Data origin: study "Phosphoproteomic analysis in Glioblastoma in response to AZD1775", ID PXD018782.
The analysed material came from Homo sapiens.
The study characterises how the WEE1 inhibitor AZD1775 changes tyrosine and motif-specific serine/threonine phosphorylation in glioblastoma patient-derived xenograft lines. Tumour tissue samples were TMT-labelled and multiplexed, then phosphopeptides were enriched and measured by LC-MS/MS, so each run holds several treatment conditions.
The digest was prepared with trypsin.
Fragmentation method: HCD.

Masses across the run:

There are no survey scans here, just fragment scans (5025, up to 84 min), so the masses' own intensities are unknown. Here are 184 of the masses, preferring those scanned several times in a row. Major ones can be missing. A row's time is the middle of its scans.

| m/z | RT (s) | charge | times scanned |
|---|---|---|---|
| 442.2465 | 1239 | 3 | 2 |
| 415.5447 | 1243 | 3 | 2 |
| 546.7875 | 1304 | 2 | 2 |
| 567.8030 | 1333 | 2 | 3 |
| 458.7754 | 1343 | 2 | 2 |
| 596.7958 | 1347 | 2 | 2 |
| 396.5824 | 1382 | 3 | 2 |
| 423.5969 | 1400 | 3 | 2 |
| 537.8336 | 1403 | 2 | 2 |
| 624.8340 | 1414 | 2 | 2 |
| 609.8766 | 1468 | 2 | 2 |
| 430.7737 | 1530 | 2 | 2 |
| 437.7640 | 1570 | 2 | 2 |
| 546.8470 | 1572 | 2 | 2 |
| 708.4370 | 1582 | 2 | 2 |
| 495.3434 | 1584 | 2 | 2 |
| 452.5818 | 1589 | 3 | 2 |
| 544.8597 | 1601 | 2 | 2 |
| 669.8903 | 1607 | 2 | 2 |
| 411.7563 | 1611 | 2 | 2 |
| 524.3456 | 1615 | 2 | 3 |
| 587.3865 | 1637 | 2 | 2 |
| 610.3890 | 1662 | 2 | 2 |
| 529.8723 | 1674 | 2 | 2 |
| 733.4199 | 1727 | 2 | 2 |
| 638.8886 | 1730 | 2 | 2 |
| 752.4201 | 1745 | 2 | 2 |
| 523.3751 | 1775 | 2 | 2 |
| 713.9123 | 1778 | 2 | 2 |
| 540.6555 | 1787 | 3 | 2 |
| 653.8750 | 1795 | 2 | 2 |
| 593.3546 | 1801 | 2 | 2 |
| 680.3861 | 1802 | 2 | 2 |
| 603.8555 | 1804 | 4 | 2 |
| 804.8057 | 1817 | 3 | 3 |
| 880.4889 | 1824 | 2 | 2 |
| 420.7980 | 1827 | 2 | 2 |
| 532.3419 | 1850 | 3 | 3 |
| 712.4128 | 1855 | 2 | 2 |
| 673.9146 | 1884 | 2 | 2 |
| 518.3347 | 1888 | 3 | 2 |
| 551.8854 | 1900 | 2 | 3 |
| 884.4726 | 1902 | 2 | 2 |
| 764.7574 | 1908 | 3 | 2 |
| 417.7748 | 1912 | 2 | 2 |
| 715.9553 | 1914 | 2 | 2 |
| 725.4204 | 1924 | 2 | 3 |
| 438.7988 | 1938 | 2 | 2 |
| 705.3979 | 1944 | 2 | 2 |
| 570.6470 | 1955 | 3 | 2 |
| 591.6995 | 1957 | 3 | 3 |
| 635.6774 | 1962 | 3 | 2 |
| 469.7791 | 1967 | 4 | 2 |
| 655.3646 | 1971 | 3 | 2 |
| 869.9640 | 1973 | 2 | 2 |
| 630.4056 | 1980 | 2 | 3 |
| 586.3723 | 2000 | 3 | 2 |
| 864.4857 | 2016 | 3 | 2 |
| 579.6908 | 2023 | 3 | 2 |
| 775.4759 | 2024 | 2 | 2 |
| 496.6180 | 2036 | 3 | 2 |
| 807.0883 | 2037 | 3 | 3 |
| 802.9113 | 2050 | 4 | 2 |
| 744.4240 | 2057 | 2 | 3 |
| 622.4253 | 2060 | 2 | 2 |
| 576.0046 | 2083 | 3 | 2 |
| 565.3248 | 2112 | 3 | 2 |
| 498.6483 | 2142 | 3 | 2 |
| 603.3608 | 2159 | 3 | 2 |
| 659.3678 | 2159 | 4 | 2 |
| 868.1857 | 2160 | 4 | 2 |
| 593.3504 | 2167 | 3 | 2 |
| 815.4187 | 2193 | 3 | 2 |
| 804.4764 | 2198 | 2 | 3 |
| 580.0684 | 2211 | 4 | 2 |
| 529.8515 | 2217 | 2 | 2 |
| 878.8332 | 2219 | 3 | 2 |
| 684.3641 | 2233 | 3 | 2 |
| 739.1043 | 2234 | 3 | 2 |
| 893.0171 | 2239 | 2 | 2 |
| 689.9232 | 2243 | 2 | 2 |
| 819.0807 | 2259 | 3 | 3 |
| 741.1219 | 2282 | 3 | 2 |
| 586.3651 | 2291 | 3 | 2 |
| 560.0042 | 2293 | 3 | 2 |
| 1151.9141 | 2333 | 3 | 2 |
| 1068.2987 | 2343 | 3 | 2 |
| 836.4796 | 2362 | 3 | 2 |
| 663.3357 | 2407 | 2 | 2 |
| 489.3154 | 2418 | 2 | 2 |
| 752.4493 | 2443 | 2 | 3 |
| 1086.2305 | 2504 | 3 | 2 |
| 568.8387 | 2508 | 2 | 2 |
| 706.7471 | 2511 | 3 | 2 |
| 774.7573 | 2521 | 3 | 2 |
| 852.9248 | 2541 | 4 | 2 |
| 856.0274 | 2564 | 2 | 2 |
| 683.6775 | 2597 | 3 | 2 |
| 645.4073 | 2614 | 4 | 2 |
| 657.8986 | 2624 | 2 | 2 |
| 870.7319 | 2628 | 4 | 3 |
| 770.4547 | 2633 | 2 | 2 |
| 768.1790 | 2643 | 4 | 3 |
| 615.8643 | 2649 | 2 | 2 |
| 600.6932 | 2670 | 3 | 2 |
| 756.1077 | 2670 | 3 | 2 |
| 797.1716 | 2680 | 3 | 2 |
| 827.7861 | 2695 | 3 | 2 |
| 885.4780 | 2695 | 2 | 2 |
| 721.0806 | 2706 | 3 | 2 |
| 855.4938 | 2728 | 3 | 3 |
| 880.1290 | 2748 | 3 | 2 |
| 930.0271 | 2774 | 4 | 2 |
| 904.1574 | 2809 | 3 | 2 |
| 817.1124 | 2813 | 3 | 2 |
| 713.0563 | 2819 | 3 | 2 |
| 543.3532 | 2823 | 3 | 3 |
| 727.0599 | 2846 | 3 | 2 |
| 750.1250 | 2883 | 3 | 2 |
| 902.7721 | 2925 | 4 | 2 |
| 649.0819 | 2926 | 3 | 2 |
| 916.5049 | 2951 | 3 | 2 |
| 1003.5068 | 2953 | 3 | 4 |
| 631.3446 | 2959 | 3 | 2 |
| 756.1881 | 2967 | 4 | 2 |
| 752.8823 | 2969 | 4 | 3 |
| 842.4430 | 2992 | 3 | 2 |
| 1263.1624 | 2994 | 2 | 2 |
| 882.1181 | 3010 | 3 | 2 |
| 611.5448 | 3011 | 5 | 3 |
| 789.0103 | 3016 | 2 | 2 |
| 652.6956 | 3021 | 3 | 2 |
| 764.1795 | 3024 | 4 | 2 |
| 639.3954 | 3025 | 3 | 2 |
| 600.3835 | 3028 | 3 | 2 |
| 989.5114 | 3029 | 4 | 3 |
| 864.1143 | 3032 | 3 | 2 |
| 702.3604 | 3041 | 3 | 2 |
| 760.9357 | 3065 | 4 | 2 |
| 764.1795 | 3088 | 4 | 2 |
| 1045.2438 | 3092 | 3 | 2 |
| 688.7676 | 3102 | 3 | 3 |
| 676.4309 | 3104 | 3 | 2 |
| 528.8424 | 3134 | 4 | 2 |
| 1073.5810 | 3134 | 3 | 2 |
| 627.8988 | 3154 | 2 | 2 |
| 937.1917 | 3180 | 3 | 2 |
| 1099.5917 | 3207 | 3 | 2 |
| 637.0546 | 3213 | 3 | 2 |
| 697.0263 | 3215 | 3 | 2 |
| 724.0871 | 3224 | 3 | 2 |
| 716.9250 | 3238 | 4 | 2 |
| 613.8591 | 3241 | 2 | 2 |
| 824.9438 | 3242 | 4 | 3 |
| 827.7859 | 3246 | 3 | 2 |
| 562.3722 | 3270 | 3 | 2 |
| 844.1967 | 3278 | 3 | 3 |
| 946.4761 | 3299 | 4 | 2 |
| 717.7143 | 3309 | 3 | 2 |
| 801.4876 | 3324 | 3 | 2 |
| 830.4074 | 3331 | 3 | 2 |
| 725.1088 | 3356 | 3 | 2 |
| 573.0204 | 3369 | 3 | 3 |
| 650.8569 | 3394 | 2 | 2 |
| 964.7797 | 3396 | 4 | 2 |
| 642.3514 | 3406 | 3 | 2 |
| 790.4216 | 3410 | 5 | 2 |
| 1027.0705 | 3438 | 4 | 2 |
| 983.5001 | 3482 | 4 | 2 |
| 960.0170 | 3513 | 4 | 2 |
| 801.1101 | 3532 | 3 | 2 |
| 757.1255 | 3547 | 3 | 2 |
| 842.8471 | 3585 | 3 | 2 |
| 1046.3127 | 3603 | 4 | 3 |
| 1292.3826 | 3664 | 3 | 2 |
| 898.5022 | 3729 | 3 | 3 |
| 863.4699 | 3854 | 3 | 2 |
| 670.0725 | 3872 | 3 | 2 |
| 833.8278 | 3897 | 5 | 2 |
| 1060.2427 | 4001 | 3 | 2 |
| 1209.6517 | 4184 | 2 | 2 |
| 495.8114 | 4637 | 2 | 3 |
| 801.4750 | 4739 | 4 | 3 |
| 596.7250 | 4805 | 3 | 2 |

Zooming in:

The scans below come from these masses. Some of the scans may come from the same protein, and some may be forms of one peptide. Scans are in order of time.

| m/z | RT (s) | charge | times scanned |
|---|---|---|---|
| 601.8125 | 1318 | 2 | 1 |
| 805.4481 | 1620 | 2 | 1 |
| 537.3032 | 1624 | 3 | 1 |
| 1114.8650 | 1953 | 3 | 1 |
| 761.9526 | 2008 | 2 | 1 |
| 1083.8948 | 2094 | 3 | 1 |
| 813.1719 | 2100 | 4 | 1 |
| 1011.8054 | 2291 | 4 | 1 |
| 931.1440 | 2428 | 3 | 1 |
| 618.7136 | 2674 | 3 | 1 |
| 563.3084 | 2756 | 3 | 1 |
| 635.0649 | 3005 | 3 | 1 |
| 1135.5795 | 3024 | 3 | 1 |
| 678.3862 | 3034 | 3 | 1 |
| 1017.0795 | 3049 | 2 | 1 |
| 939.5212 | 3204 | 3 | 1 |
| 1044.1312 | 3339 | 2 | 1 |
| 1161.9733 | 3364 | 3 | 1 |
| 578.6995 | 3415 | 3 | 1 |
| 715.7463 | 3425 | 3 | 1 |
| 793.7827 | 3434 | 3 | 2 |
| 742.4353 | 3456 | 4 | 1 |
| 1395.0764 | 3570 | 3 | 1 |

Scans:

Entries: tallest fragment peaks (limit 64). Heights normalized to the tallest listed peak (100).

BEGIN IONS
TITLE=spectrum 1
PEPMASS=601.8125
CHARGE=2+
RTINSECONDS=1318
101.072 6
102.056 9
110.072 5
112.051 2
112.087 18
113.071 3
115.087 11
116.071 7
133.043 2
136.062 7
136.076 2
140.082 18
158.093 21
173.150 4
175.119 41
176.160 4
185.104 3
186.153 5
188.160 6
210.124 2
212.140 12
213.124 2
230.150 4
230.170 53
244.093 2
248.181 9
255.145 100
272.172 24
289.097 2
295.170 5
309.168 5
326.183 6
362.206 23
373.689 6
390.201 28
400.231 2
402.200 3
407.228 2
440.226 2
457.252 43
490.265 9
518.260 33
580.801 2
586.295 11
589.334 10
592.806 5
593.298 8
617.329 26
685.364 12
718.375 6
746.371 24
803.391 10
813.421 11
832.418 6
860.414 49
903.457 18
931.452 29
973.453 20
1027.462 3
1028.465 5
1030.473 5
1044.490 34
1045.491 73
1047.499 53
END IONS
Best hit: [TMT6plex]-C[Carbamidomethyl]QVEGGAPR 0.99
Labelled peaks: Imm-Q (101.07), Imm-E (102.06), Imm-R-NH3 (112.09), Imm-C(cam) (133.04), y1-NH3 (158.09), y1 (175.12), intact tag (230.17), EGG internal (244.09), y2-NH3 (255.15), y2 (272.17), y3-NH3 (326.18), a1 (362.21), b1 (390.20), y4 (400.23), y5-NH3 (440.23), y5 (457.25), a2 (490.27), b2 (518.26), y6 (586.30), a3 (589.33), p-H2O²⁺ (592.81), p-NH3²⁺ (593.30), b3 (617.33), y7 (685.36), a4 (718.38), b4 (746.37), b5 (803.39), y8 (813.42), a6 (832.42), b6 (860.41), a7 (903.46), b7 (931.45)

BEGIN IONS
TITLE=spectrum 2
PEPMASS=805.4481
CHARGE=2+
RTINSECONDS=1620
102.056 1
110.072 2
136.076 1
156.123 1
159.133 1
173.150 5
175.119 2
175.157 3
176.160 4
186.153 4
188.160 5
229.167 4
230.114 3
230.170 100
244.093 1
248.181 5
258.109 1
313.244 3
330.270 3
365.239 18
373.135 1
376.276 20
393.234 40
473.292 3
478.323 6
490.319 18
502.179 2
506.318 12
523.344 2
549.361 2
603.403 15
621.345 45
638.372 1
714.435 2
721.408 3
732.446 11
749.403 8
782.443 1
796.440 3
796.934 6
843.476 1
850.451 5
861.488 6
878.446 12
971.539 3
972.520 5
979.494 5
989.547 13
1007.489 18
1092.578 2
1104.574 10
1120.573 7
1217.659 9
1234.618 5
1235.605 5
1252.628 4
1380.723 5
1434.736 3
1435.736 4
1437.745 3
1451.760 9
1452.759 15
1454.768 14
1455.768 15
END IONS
Best hit: [TMT6plex]-YIDQEELNK[TMT6plex] 0.99
Labelled peaks: Imm-E (102.06), Imm-Y (136.08), QE-CO internal (230.11), intact tag (230.17), DQ internal (244.09), QE internal (258.11), a1 (365.24), DQE internal (373.14), y1 (376.28), b1 (393.23), y2-NH3 (473.29), a2 (478.32), y2 (490.32), DQEE internal (502.18), b2 (506.32), y3 (603.40), b3 (621.35), y4-H2O (714.44), a4 (721.41), y4 (732.45), b4 (749.40), p-H2O²⁺ (796.44), p-NH3²⁺ (796.93), y5-H2O (843.48), a5 (850.45), y5 (861.49), b5 (878.45), y6-H2O (971.54), y6-NH3 (972.52), a6 (979.49), y6 (989.55), b6 (1007.49), a7 (1092.58), y7 (1104.57), b7 (1120.57), y8 (1217.66), b8 (1234.62)

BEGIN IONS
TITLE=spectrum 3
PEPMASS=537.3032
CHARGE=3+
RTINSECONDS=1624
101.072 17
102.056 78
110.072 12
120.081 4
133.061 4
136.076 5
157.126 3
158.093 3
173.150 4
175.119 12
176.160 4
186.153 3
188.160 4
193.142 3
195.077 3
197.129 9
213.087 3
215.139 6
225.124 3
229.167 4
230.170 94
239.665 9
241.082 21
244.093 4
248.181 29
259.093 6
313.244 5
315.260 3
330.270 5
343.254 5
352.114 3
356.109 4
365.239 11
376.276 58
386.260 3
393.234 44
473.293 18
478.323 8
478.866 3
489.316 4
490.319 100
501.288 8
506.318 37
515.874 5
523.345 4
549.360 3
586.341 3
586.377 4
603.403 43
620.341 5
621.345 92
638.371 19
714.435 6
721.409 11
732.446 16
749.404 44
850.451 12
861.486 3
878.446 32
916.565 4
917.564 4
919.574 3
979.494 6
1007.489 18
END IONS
The same neutral mass as scan 2, at another charge and at about the same time. The peaks in common include scan 2's b4, b5, b6, y1, y2, y3, y4 and y5.
Best hit: [TMT6plex]-YIDQEELNK[TMT6plex] 0.99
Labelled peaks: Imm-Q (101.07), Imm-E (102.06), Imm-Y (136.08), intact tag (230.17), EE-H2O internal (241.08), DQ internal (244.09), EE internal (259.09), a1 (365.24), y1 (376.28), b1 (393.23), y2-NH3 (473.29), a2 (478.32), y2 (490.32), b2 (506.32), y3-NH3 (586.38), y3 (603.40), b3 (621.35), y4-H2O (714.44), a4 (721.41), y4 (732.45), b4 (749.40), a5 (850.45), y5 (861.49), b5 (878.45), a6 (979.49), b6 (1007.49)

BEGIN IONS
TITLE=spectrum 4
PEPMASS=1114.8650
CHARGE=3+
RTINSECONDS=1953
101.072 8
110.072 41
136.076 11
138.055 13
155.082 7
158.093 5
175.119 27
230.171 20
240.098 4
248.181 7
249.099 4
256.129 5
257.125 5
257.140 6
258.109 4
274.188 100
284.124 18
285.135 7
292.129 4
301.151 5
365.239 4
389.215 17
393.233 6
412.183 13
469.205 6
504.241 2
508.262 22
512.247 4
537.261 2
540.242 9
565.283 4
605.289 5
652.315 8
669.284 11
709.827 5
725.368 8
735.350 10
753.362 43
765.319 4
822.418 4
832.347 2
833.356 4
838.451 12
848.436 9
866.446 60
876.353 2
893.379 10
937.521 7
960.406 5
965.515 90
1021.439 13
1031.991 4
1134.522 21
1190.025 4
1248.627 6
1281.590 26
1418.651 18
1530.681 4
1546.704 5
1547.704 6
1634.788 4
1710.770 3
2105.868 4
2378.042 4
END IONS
Best hit: [TMT6plex]-YDGSTIVPGEQGAEYQHFIQQC[Carbamidomethyl]TDDVR 0.99
Labelled peaks: Imm-Q (101.07), Imm-H (110.07), Imm-Y (136.08), PG internal (155.08), y1-NH3 (158.09), y1 (175.12), intact tag (230.17), EQ-H2O internal (240.10), QQ internal (257.13), HF-CO internal (257.14), EQ internal (258.11), y2 (274.19), PGE internal (284.12), HF internal (285.14), YQ internal (292.13), a1 (365.24), y3 (389.22), b1 (393.23), PGEQ internal (412.18), PGEQG internal (469.21), y4 (504.24), b2 (508.26), PGEQGA internal (540.24), b3 (565.28), y5 (605.29), b4 (652.32), y11²⁺ (709.83), a5 (725.37), b5-H2O (735.35), b5 (753.36), y6 (765.32), a6 (838.45), b6-H2O (848.44), b6 (866.45), y7-NH3 (876.35), y7 (893.38), a7 (937.52), b7 (965.52), y8 (1021.44), y9 (1134.52), b10 (1248.63), y10 (1281.59), y11 (1418.65), y12 (1546.70), y12 isotope (1547.70), y20 (2378.04)

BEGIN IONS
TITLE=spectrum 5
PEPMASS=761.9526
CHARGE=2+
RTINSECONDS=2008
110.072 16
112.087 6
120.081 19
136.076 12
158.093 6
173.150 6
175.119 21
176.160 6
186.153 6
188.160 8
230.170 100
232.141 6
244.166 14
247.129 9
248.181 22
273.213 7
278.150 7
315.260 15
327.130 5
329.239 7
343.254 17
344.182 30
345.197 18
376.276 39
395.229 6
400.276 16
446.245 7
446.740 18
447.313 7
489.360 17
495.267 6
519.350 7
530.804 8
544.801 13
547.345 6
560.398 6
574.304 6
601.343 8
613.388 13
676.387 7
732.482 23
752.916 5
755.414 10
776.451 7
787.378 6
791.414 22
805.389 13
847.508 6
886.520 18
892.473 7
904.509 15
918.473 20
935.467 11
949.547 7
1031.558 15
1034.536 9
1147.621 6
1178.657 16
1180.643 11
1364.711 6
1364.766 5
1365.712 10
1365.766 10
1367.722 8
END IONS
Best hit: [TMT6plex]-LGFEDGSVLK[TMT6plex] 0.99
Labelled peaks: Imm-F (120.08), intact tag (230.17), a1 (315.26), b1 (343.25), y1 (376.28), b2 (400.28), y2 (489.36), a3 (519.35), b3 (547.35), b4 (676.39), y5 (732.48), b5 (791.41), y6 (847.51), b7 (935.47), b8 (1034.54), b9 (1147.62), y9 (1180.64)
Probably co-isolated: [TMT6plex]-DTQSGSLLFIGR (2+, m/z 761.92): y1 (175.12), y2 (232.14), b2 (446.25), b3 (574.30), b6 (805.39), b7 (918.47), y9 (949.55), b8 (1031.56), y11 (1178.66)

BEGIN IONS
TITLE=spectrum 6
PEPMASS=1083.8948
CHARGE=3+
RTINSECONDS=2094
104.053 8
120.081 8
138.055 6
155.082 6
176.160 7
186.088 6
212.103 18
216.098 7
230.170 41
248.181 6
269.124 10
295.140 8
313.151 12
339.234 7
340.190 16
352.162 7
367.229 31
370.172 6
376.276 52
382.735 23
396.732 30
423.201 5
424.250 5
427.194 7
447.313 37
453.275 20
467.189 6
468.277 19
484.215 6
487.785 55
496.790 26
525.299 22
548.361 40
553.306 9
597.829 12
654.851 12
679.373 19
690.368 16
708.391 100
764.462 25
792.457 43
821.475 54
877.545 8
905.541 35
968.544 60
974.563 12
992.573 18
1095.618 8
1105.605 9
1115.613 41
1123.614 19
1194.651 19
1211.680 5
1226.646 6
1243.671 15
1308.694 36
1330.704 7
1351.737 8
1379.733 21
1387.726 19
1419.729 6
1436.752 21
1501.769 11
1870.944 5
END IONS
Best hit: [TMT6plex]-HTGPGILSMANAGPNTNGSQFFIC[Carbamidomethyl]TAK[TMT6plex] 0.99
Labelled peaks: Imm-M (104.05), Imm-F (120.08), GP internal (155.08), AN internal (186.09), PN internal (212.10), NT internal (216.10), intact tag (230.17), GPN internal (269.12), PNT-H2O internal (295.14), PNT internal (313.15), a1 (339.23), b5²⁺ (340.19), b1 (367.23), GPNT internal (370.17), y1 (376.28), b6²⁺ (396.73), QFF internal (423.20), PNTN internal (427.19), y2 (447.31), b7²⁺ (453.28), b2 (468.28), PNTNG internal (484.22), b8-H2O²⁺ (487.79), b8²⁺ (496.79), b3 (525.30), y3 (548.36), b9-H2O²⁺ (553.31), b10²⁺ (597.83), b11²⁺ (654.85), b5 (679.37), b12²⁺ (690.37), y4 (708.39), a6 (764.46), b6 (792.46), y5 (821.48), a7 (877.55), b7 (905.54), y6 (968.54), b8-H2O (974.56), b8 (992.57), a9 (1095.62), b9-H2O (1105.61), y7 (1115.61), b9 (1123.61), b10 (1194.65), y8-NH3 (1226.65), y8 (1243.67), b11 (1308.69), y9 (1330.70), a12 (1351.74), b12 (1379.73), y10 (1387.73), b13-NH3 (1419.73), b13 (1436.75), y11 (1501.77), y15 (1870.94)

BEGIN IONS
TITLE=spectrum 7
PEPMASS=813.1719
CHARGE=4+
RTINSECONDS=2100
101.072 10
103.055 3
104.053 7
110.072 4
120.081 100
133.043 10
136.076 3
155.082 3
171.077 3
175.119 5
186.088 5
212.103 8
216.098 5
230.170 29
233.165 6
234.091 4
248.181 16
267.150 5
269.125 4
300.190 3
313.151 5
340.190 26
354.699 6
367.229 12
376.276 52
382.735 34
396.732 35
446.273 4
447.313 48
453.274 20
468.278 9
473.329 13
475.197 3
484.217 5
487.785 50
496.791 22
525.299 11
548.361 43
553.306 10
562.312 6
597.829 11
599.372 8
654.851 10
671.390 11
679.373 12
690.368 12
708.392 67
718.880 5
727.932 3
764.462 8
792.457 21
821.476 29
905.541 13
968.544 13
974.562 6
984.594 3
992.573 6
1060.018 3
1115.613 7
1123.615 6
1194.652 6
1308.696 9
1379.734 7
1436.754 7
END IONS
Same neutral mass as scan 6, in a different charge state and at about the same time. Recurring here: scan 6's b13, y1, y2, y3, y4, y5, y6 and y7.
Best hit: [TMT6plex]-HTGPGILSMANAGPNTNGSQFFIC[Carbamidomethyl]TAK[TMT6plex] 0.99
Labelled peaks: Imm-Q (101.07), Imm-M (104.05), Imm-H (110.07), Imm-F (120.08), Imm-C(cam) (133.04), GP internal (155.08), AN internal (186.09), PN internal (212.10), NT internal (216.10), intact tag (230.17), GPN internal (269.13), PNT internal (313.15), b5²⁺ (340.19), y4²⁺ (354.70), b1 (367.23), y1 (376.28), b6²⁺ (396.73), y2 (447.31), b7²⁺ (453.27), b2 (468.28), PNTNG internal (484.22), b8-H2O²⁺ (487.79), b8²⁺ (496.79), b3 (525.30), y3 (548.36), b9-H2O²⁺ (553.31), b9²⁺ (562.31), b10²⁺ (597.83), b11²⁺ (654.85), b5 (679.37), b12²⁺ (690.37), y4 (708.39), b13²⁺ (718.88), a6 (764.46), b6 (792.46), y5 (821.48), b7 (905.54), y6 (968.54), b8-H2O (974.56), b8 (992.57), y7 (1115.61), b9 (1123.62), b10 (1194.65), b11 (1308.70), b12 (1379.73), b13 (1436.75)

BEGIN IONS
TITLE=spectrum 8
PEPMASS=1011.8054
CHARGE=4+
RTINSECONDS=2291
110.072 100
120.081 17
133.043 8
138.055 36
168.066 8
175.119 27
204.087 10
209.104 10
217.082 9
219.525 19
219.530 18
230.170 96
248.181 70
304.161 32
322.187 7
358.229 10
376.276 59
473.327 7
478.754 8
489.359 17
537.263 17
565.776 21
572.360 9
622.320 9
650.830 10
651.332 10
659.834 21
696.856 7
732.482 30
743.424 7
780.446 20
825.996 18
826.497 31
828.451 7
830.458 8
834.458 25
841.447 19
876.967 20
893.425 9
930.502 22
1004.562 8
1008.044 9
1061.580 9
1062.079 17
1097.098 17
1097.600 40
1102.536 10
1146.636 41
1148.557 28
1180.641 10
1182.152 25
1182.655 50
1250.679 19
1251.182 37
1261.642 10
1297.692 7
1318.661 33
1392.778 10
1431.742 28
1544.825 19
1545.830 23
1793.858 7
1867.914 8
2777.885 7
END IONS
Compared with scan 5, this peptide measures about 2521.30 Da heavier. Shared peaks include scan 5's y1, y2, y5 and y9.
Best hit: [TMT6plex]-QTIGNSC[Carbamidomethyl]GTIGLIHAVANNQDK[TMT6plex]LGFEDGSVLK[TMT6plex] 0.99
Labelled peaks: Imm-H (110.07), Imm-F (120.08), Imm-C(cam) (133.04), HA internal (209.10), intact tag (230.17), IHA internal (322.19), b1 (358.23), y1 (376.28), y2 (489.36), b3 (572.36), y5 (732.48), b5 (743.42), y11²⁺ (826.00), y11²⁺ isotope (826.50), b6 (830.46), b14²⁺ (841.45), b15²⁺ (876.97), y14²⁺ (1004.56), y15²⁺ (1061.58), y15²⁺ isotope (1062.08), y16²⁺ (1097.10), y16²⁺ isotope (1097.60), y17²⁺ (1146.64), b9 (1148.56), y9 (1180.64), y18²⁺ (1182.15), y18²⁺ isotope (1182.66), y19²⁺ (1250.68), y19²⁺ isotope (1251.18), b10 (1261.64), b11 (1318.66), b12 (1431.74), b13 (1544.83), b13 isotope (1545.83)

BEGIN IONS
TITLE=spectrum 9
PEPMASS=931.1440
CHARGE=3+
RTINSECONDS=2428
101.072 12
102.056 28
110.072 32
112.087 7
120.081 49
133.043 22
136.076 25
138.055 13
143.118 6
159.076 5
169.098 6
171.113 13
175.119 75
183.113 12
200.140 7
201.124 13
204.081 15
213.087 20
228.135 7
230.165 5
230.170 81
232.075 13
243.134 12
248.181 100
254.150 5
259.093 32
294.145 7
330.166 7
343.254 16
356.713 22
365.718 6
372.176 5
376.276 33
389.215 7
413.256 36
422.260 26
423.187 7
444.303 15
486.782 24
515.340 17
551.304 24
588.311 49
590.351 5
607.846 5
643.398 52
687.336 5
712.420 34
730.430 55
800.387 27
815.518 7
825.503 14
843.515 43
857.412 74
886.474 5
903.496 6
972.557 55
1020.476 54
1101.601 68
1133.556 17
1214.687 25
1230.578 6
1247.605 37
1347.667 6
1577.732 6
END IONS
Best hit: [TMT6plex]-ITAQSIEELC[Carbamidomethyl]AVNLYGPDAQVDR 0.99
Labelled peaks: Imm-Q (101.07), Imm-E (102.06), Imm-R-NH3 (112.09), Imm-C(cam) (133.04), Imm-Y (136.08), AV-CO internal (143.12), AV internal (171.11), y1 (175.12), SI-H2O internal (183.11), NL-CO internal (200.14), SI internal (201.12), C[Carbamidomethyl]A-CO internal (204.08), PD internal (213.09), NL internal (228.14), intact tag (230.17), C[Carbamidomethyl]A internal (232.08), IE internal (243.13), EE internal (259.09), SIE internal (330.17), b1 (343.25), IEE internal (372.18), y3 (389.22), b2 (444.30), b3 (515.34), y5 (588.31), b4 (643.40), b5-H2O (712.42), b5 (730.43), y7 (800.39), a6 (815.52), b6-H2O (825.50), b6 (843.52), y8 (857.41), b7 (972.56), y9 (1020.48), b8 (1101.60), y10 (1133.56), b9 (1214.69), y11-NH3 (1230.58), y11 (1247.61), y14 (1577.73)

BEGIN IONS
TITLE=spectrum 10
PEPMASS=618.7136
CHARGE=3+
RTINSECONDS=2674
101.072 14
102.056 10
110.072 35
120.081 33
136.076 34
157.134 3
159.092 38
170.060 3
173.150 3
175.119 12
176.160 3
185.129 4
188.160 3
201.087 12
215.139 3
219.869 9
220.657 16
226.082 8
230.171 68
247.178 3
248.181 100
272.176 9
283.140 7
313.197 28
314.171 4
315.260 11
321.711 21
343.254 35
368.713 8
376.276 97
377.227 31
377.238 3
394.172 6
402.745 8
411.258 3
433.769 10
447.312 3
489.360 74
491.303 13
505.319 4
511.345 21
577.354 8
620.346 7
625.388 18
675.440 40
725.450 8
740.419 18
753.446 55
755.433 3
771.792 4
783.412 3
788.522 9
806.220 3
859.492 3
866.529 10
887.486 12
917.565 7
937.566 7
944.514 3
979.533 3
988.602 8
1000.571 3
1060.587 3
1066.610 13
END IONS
Best hit: [TMT6plex]-IPANQLAELWLK[TMT6plex] 0.99
Labelled peaks: Imm-Q (101.07), Imm-E (102.06), LA-CO internal (157.13), Imm-W (159.09), LA internal (185.13), AE internal (201.09), intact tag (230.17), PAN internal (283.14), LAE internal (314.17), a1 (315.26), b1 (343.25), y1 (376.28), y2 (489.36), b3 (511.35), b4 (625.39), y3 (675.44), a5 (725.45), b5 (753.45), y4 (788.52), b6 (866.53), y5 (917.57), b7 (937.57), y6 (988.60), b8 (1066.61)

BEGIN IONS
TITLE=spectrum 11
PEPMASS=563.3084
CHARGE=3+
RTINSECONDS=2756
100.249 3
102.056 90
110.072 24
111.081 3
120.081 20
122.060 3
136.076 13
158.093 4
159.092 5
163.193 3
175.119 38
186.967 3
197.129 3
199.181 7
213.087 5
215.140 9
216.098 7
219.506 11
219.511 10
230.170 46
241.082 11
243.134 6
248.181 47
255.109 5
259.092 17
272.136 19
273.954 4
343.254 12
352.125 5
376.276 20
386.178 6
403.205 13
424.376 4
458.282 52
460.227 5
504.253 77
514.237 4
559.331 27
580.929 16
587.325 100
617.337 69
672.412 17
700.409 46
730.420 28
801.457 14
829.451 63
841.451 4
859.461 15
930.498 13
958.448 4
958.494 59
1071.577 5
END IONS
Best hit: [TMT6plex]-LDELEELLTNNR 0.99
Labelled peaks: Imm-E (102.06), y1-NH3 (158.09), y1 (175.12), LT-H2O internal (197.13), LT internal (215.14), TN internal (216.10), intact tag (230.17), EE-H2O internal (241.08), EL internal (243.13), EE internal (259.09), y2-NH3 (272.14), b1 (343.25), y3-NH3 (386.18), y3 (403.21), b2 (458.28), y4 (504.25), a3 (559.33), b3 (587.33), y5 (617.34), a4 (672.41), b4 (700.41), y6 (730.42), a5 (801.46), b5 (829.45), y7-H2O (841.45), y7 (859.46), a6 (930.50), b6 (958.49), b7 (1071.58)

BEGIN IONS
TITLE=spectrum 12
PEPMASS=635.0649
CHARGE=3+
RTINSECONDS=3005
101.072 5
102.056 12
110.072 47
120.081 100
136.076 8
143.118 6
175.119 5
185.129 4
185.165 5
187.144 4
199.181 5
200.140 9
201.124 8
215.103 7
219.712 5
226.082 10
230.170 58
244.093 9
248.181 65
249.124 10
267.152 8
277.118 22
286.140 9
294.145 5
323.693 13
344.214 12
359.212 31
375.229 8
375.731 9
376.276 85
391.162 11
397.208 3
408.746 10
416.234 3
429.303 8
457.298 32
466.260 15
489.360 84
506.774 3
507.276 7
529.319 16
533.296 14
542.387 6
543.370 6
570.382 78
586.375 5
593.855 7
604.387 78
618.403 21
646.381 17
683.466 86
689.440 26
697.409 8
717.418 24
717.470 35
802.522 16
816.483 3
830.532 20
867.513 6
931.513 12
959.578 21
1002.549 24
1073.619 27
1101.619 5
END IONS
Best hit: [TMT6plex]-NLLIFENLIDLK[TMT6plex] 0.99
Labelled peaks: Imm-E (102.06), Imm-F (120.08), EN-H2O internal (226.08), intact tag (230.17), EN internal (244.09), FE-CO internal (249.12), FE internal (277.12), b1 (344.21), y1 (376.28), FEN internal (391.16), a2 (429.30), b2 (457.30), y2 (489.36), a3 (542.39), b3 (570.38), y3-H2O (586.38), y3 (604.39), b4 (683.47), y4 (717.47), b5 (830.53), b6 (959.58), b7 (1073.62)

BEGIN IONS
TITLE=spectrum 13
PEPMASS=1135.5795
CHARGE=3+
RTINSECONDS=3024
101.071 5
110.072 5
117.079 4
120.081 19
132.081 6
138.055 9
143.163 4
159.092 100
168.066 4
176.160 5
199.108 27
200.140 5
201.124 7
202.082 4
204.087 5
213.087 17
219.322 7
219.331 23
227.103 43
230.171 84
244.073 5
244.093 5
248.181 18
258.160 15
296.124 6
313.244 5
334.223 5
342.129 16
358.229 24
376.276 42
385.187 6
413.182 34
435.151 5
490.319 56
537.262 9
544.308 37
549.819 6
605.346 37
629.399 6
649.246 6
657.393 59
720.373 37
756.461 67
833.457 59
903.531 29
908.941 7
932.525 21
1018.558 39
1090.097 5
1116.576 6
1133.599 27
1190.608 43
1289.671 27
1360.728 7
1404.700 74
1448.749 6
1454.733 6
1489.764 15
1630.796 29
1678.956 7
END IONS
Best hit: [TMT6plex]-QWIVFDGDVDPEWVENLNSVLDDNK[TMT6plex] 0.99
Labelled peaks: Imm-Q (101.07), Imm-F (120.08), Imm-W (159.09), PE-CO internal (199.11), NS internal (202.08), DP internal (213.09), PE internal (227.10), intact tag (230.17), EN internal (244.09), DPE internal (342.13), b1 (358.23), y1 (376.28), PEW internal (413.18), FDGD internal (435.15), y2 (490.32), b2 (544.31), y3 (605.35), a3 (629.40), b3 (657.39), y4 (720.37), b4 (756.46), y5 (833.46), b5 (903.53), y6 (932.53), b6 (1018.56), y8-NH3 (1116.58), y8 (1133.60), b8 (1190.61), b9 (1289.67), y10 (1360.73), b10 (1404.70), y11 (1489.76), b12 (1630.80)

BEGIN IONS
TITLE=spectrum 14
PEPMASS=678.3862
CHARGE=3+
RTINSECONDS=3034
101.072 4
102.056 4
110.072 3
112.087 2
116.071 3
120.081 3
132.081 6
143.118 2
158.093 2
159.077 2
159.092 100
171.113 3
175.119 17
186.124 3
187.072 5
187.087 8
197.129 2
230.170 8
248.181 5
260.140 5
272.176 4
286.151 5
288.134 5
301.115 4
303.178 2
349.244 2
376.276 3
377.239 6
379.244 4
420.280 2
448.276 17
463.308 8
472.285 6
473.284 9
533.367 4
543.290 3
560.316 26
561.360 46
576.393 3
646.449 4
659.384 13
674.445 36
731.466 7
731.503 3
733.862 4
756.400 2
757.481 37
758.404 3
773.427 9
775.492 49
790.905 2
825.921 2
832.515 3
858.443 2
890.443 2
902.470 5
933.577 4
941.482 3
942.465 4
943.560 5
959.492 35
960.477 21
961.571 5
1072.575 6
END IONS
Best hit: [TMT6plex]-FALITWIGENVSGLQR 0.99
Labelled peaks: Imm-Q (101.07), Imm-E (102.06), Imm-R-NH3 (112.09), Imm-F (120.08), IG-CO internal (143.12), y1-NH3 (158.09), GE-CO internal (159.08), Imm-W (159.09), IG internal (171.11), y1 (175.12), GE internal (187.07), intact tag (230.17), TW-CO internal (260.14), y2-NH3 (286.15), TW internal (288.13), GEN internal (301.12), y2 (303.18), a1 (349.24), b1 (377.24), a2 (420.28), b2 (448.28), y4 (473.28), a3 (533.37), y5-NH3 (543.29), y5 (560.32), b3 (561.36), a4 (646.45), y6 (659.38), b4 (674.45), y7-NH3 (756.40), b5-H2O (757.48), y7 (773.43), b5 (775.49), y8 (902.47), a6 (933.58), y9-H2O (941.48), y9-NH3 (942.47), b6-H2O (943.56), y9 (959.49), b6 (961.57), y10 (1072.58)

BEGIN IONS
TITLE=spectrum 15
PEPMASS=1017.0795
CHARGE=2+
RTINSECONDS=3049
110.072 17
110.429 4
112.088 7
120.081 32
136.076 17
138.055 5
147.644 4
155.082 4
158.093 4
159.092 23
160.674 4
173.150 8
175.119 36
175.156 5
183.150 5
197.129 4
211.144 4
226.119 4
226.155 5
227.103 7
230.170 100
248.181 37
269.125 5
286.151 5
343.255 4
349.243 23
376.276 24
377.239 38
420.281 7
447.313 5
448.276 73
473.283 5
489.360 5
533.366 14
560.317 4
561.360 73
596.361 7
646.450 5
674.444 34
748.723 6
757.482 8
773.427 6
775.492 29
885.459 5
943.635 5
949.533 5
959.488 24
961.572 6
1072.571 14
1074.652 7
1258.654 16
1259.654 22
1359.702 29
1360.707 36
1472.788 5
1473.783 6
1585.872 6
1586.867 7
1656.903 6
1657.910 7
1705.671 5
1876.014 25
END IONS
The same neutral mass as scan 14, at another charge and at about the same time. Shared peaks include that scan's b5, b6, y1, y4, y5, y7, y9 and y10.
Best hit: [TMT6plex]-FALITWIGENVSGLQR 0.99
Labelled peaks: Imm-R-NH3 (112.09), Imm-F (120.08), y1-NH3 (158.09), Imm-W (159.09), y1 (175.12), intact tag (230.17), y2-NH3 (286.15), a1 (349.24), b1 (377.24), a2 (420.28), b2 (448.28), y4 (473.28), a3 (533.37), y5 (560.32), b3 (561.36), a4 (646.45), b4 (674.44), b5-H2O (757.48), y7 (773.43), b5 (775.49), y9 (959.49), b6 (961.57), y10 (1072.57), b7 (1074.65), y11 (1258.65), y11 isotope (1259.65), y12 (1359.70), y12 isotope (1360.71), y13 (1472.79), y13 isotope (1473.78), y14 (1585.87), y14 isotope (1586.87), y15 (1656.90), y15 isotope (1657.91)

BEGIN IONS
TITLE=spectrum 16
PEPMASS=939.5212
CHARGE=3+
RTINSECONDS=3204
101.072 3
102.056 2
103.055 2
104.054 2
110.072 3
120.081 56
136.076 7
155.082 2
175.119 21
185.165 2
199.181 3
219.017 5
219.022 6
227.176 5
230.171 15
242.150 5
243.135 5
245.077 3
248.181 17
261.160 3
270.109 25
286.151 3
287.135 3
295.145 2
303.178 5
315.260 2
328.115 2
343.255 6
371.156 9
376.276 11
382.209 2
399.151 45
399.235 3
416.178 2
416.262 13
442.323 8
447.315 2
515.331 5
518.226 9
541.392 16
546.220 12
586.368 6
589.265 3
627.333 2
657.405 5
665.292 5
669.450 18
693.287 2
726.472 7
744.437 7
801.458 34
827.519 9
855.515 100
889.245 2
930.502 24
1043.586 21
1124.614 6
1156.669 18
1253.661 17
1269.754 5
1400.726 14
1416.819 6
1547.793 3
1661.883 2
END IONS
Best hit: [TMT6plex]-IVVQGEPGDEFFIILEGSAAVLQR 0.99
Labelled peaks: Imm-Q (101.07), Imm-E (102.06), Imm-F (120.08), PG internal (155.08), y1 (175.12), II-CO internal (199.18), II internal (227.18), intact tag (230.17), LQ internal (242.15), LE internal (243.14), DE internal (245.08), FI internal (261.16), PGD internal (270.11), y2-NH3 (286.15), GSAA internal (287.14), FF internal (295.15), y2 (303.18), a1 (315.26), b1 (343.26), EPGD internal (399.15), y3-NH3 (399.24), y3 (416.26), b2 (442.32), y4 (515.33), b3 (541.39), PGDEF internal (546.22), y5 (586.37), y6 (657.41), b4 (669.45), PGDEFF internal (693.29), b5 (726.47), y7 (744.44), y8 (801.46), a6 (827.52), b6 (855.52), y9 (930.50), y10 (1043.59), b9 (1124.61), y11 (1156.67), b10 (1253.66), y12 (1269.75), b11 (1400.73), y13 (1416.82), b12 (1547.79)

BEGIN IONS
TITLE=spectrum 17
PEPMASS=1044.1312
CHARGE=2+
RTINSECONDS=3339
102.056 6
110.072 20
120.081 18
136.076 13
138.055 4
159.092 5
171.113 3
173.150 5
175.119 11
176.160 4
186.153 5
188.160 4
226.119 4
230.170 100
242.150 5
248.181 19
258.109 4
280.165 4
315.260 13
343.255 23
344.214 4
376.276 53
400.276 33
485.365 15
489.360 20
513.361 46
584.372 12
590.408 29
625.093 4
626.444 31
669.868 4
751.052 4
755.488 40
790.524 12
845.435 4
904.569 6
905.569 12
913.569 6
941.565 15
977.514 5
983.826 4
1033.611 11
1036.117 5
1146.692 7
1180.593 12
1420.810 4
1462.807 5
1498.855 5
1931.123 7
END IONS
Best hit: [TMT6plex]-LGLIEWLENTVTLK[TMT6plex] 0.99
Labelled peaks: Imm-E (102.06), Imm-W (159.09), GL internal (171.11), intact tag (230.17), a1 (315.26), b1 (343.26), y1 (376.28), b2 (400.28), a3 (485.37), y2 (489.36), b3 (513.36), y3 (590.41), b4 (626.44), b5 (755.49), y5 (790.52), y6 (904.57), a6 (913.57), b6 (941.57), y7 (1033.61), y8 (1146.69)

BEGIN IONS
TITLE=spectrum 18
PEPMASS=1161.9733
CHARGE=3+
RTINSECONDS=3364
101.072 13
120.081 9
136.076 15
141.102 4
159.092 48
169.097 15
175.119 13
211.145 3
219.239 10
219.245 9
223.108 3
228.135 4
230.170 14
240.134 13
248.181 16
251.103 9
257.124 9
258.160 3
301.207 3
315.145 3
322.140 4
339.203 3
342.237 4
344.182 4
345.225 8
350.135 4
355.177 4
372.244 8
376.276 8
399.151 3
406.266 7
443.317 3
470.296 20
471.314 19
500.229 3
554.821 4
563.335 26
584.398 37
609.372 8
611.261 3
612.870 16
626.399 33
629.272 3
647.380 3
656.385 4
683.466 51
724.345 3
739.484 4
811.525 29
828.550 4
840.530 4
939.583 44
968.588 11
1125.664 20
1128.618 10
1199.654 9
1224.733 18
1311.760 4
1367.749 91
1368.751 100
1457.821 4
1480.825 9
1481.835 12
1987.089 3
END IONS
Best hit: [TMT6plex]-AAVLVQQWVSYADTELIPAAC[Carbamidomethyl]GATLPALGLR 0.99
Labelled peaks: Imm-Q (101.07), Imm-Y (136.08), PA-CO internal (141.10), Imm-W (159.09), PA internal (169.10), y1 (175.12), IP internal (211.15), SY-CO internal (223.11), VQ internal (228.14), intact tag (230.17), PAA internal (240.13), SY internal (251.10), QQ internal (257.12), b1 (301.21), QW internal (315.15), SYA internal (322.14), PALG internal (339.20), TEL internal (344.18), y3 (345.23), YAD internal (350.14), b2 (372.24), a3 (443.32), b3 (471.31), b4 (584.40), y6-NH3 (609.37), y6 (626.40), b5 (683.47), y7 (739.48), b6 (811.53), y8 (840.53), b7 (939.58), y10 (968.59), b8 (1125.66), y11 (1128.62), y12 (1199.65), b9 (1224.73), b10 (1311.76), y14 (1367.75), y14 isotope (1368.75), y15 (1480.83), y15 isotope (1481.84)

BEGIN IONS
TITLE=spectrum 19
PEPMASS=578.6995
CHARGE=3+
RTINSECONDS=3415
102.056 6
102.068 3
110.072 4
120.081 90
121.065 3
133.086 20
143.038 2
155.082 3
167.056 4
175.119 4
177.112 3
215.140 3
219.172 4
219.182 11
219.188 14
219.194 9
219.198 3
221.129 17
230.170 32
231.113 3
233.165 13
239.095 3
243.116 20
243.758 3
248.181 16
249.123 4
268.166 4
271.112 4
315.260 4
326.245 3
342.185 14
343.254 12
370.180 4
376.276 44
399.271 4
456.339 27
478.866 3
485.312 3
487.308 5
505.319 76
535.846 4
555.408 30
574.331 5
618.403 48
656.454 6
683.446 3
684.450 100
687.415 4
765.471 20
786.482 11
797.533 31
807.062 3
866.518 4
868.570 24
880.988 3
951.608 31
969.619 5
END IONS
Best hit: [TMT6plex]-ILVELATFLEK[TMT6plex] 0.99
Labelled peaks: Imm-E (102.06), Imm-F (120.08), TF-CO internal (221.13), intact tag (230.17), TF-H2O internal (231.11), TF internal (249.12), a1 (315.26), b1 (343.25), y1 (376.28), b2 (456.34), y2-H2O (487.31), y2 (505.32), b3 (555.41), y3 (618.40), a4 (656.45), b4 (684.45), y10-H2O²⁺ (687.42), y4 (765.47), b5 (797.53), y5 (866.52), b6 (868.57), b7-H2O (951.61), b7 (969.62)

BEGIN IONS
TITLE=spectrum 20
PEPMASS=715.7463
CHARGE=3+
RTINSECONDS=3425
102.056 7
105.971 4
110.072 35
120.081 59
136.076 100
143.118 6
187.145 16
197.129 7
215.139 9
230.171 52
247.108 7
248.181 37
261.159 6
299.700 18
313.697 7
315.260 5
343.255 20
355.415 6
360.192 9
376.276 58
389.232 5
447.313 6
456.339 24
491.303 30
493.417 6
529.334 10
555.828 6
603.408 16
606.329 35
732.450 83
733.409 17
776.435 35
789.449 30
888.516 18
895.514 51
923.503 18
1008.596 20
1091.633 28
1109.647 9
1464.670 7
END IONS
Best hit: [TMT6plex]-LLFEYLTLFGIDDK[TMT6plex] 0.99
Labelled peaks: Imm-E (102.06), Imm-F (120.08), Imm-Y (136.08), LT-CO internal (187.15), LT-H2O internal (197.13), LT internal (215.14), intact tag (230.17), LF internal (261.16), a1 (315.26), b1 (343.26), y1 (376.28), b2 (456.34), y2 (491.30), b3 (603.41), y3 (606.33), b4 (732.45), y5 (776.44), b5 (895.51), y6 (923.50), b6 (1008.60), b7-H2O (1091.63), b7 (1109.65)

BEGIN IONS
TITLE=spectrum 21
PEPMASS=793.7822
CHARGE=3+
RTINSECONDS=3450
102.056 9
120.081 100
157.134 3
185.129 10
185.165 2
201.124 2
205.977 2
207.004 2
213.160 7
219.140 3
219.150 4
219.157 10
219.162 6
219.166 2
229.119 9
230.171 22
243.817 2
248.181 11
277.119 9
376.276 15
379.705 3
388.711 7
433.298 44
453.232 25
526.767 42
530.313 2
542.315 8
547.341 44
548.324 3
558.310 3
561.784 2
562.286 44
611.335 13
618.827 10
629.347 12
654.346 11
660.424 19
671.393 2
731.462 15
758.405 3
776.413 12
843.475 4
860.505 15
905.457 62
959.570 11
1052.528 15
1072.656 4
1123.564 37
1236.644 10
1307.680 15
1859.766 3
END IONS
Best hit: [TMT6plex]-GPGTSFEFALAIVEALNGK[TMT6plex] 0.99
Labelled peaks: Imm-E (102.06), Imm-F (120.08), AL-CO internal (157.13), AL internal (185.13), IV-CO internal (185.17), VE-CO internal (201.12), IV internal (213.16), VE internal (229.12), intact tag (230.17), FE internal (277.12), y1 (376.28), y2 (433.30), y3-NH3 (530.31), b4 (542.32), y3 (547.34), b5-H2O (611.34), b5 (629.35), y4 (660.42), y5 (731.46), b6-H2O (758.41), b6 (776.41), y6-NH3 (843.48), y6 (860.51), b7 (905.46), y7 (959.57), b8 (1052.53), y8 (1072.66), b9 (1123.56), b10 (1236.64), b11 (1307.68)

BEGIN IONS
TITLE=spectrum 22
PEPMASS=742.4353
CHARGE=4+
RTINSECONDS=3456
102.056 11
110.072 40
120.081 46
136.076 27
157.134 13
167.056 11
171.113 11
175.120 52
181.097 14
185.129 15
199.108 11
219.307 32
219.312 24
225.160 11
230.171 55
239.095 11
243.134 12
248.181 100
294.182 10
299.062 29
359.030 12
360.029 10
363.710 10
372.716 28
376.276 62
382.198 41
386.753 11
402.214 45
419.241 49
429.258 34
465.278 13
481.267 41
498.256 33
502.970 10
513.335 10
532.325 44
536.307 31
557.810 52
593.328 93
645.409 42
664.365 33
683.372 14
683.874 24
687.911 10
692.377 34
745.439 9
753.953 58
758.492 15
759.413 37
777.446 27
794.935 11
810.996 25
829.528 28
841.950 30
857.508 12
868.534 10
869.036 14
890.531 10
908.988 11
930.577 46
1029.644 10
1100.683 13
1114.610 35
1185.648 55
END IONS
Best hit: [TMT6plex]-LHTYLAGEAPTLADLAAVTALLLPFR 0.90
Labelled peaks: Imm-E (102.06), Imm-H (110.07), Imm-F (120.08), Imm-Y (136.08), LA-CO internal (157.13), AV internal (171.11), y1 (175.12), PT-H2O internal (181.10), LA internal (185.13), PT internal (199.11), intact tag (230.17), b4-H2O²⁺ (363.71), b4²⁺ (372.72), y3-NH3 (402.21), y3 (419.24), b5²⁺ (429.26), PTLAD internal (498.26), y4 (532.33), b8²⁺ (557.81), b9²⁺ (593.33), y5 (645.41), b11-H2O²⁺ (683.37), b11²⁺ (692.38), y6 (758.49), y7 (829.53), b14²⁺ (841.95), b5 (857.51), y8 (930.58), y9 (1029.64), y10 (1100.68), b8 (1114.61), b9 (1185.65)

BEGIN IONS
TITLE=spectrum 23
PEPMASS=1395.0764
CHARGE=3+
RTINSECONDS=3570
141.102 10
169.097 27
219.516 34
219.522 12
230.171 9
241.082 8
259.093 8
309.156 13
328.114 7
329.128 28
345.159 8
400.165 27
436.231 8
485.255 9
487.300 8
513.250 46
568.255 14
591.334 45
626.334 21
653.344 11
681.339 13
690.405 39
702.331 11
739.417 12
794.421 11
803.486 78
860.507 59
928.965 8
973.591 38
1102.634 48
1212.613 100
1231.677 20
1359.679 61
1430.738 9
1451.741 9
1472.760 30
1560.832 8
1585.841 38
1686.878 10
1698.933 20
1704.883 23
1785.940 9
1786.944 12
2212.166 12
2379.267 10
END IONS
Best hit: [TMT6plex]-FVDVLGLEEESLGSVPAPAC[Carbamidomethyl]ALLLLFPLTAQHENFR picked at isotope +1 0.90
Labelled peaks: PA-CO internal (141.10), PA internal (169.10), intact tag (230.17), EE-H2O internal (241.08), EE internal (259.09), PAC[Carbamidomethyl] internal (329.13), C[Carbamidomethyl]AL internal (345.16), APAC[Carbamidomethyl] internal (400.17), y3 (436.23), PAC[Carbamidomethyl]AL internal (513.25), PAPAC[Carbamidomethyl]A internal (568.26), b3 (591.33), PAC[Carbamidomethyl]ALL internal (626.33), b4 (690.41), y5 (702.33), b5 (803.49), b6 (860.51), b7 (973.59), b8 (1102.63), y10 (1212.61), b9 (1231.68), y11 (1359.68), y12 (1472.76), b12 (1560.83), y13 (1585.84), b14-H2O (1686.88), y14 (1698.93), b14 (1704.88), b15-H2O (1785.94), b15-H2O isotope (1786.94), y21 (2379.27)

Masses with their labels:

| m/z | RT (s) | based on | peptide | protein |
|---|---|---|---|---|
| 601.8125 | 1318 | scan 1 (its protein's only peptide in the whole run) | [TMT6plex]-C[Carbamidomethyl]QVEGGAPR | ICAM1 (rests on one peptide) |
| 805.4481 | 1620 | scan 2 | [TMT6plex]-YIDQEELNK[TMT6plex] | HSP90AB1 (or a close relative) |
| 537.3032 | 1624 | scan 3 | [TMT6plex]-YIDQEELNK[TMT6plex] | HSP90AB1 (or a close relative) |
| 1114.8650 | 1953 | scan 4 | [TMT6plex]-YDGSTIVPGEQGAEYQHFIQQC[Carbamidomethyl]TDDVR | COTL1 |
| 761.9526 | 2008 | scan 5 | [TMT6plex]-LGFEDGSVLK[TMT6plex] | UCHL1 |
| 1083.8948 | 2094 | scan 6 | [TMT6plex]-HTGPGILSMANAGPNTNGSQFFIC[Carbamidomethyl]TAK[TMT6plex] | PPIA |
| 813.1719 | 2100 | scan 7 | [TMT6plex]-HTGPGILSMANAGPNTNGSQFFIC[Carbamidomethyl]TAK[TMT6plex] | PPIA |
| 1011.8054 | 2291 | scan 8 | [TMT6plex]-QTIGNSC[Carbamidomethyl]GTIGLIHAVANNQDK[TMT6plex]LGFEDGSVLK[TMT6plex] | UCHL1 |
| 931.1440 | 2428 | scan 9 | [TMT6plex]-ITAQSIEELC[Carbamidomethyl]AVNLYGPDAQVDR | PRKDC |
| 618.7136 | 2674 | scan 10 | [TMT6plex]-IPANQLAELWLK[TMT6plex] | MYOF |
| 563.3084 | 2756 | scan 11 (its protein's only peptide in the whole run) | [TMT6plex]-LDELEELLTNNR | NDUFS2 (rests on one peptide) |
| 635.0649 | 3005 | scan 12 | [TMT6plex]-NLLIFENLIDLK[TMT6plex] | PRKDC |
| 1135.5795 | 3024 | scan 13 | [TMT6plex]-QWIVFDGDVDPEWVENLNSVLDDNK[TMT6plex] | DYNC1H1 |
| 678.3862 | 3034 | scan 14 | [TMT6plex]-FALITWIGENVSGLQR | COTL1 |
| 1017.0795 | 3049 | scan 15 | [TMT6plex]-FALITWIGENVSGLQR | COTL1 |
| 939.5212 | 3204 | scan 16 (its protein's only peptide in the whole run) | [TMT6plex]-IVVQGEPGDEFFIILEGSAAVLQR | PRKAR1A (rests on one peptide) |
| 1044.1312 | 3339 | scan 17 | [TMT6plex]-LGLIEWLENTVTLK[TMT6plex] | PRKDC |
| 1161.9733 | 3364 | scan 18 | [TMT6plex]-AAVLVQQWVSYADTELIPAAC[Carbamidomethyl]GATLPALGLR | VARS1 |
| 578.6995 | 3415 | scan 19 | [TMT6plex]-ILVELATFLEK[TMT6plex] | MYOF |
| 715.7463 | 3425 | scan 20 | [TMT6plex]-LLFEYLTLFGIDDK[TMT6plex] | HARS1 |
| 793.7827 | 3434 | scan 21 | [TMT6plex]-GPGTSFEFALAIVEALNGK[TMT6plex] | PARK7 |
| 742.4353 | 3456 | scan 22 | [TMT6plex]-LHTYLAGEAPTLADLAAVTALLLPFR | VARS1 |
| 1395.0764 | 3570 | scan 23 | [TMT6plex]-FVDVLGLEEESLGSVPAPAC[Carbamidomethyl]ALLLLFPLTAQHENFR picked at isotope +1 | UCHL1 |

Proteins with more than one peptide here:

- Scans 4, 14 and 15: 2 peptides of Coactosin-like protein (COTL1, Q14019). These scans cover residues 31-57 and 76-91 of its 142 residues.
- Scans 5, 8 and 23: 3 peptides of Ubiquitin carboxyl-terminal hydrolase isozyme L1 (UCHL1, P09936). These scans cover residues 28-63 and 84-115 of its 223 residues.
- Scans 9, 12 and 17: 3 peptides of DNA-dependent protein kinase catalytic subunit (PRKDC, P78527). These scans cover residues 1423-1445, 1974-1985 and 3800-3813 of its 4128 residues.
- Scans 10 and 19: 2 peptides of Myoferlin (MYOF, Q9NZM1). These scans cover residues 537-547 and 682-693 of its 2061 residues.
- Scans 18 and 22: 2 peptides of Valine--tRNA ligase (VARS1, P26640). These scans cover residues 92-122 and 148-173 of its 1264 residues.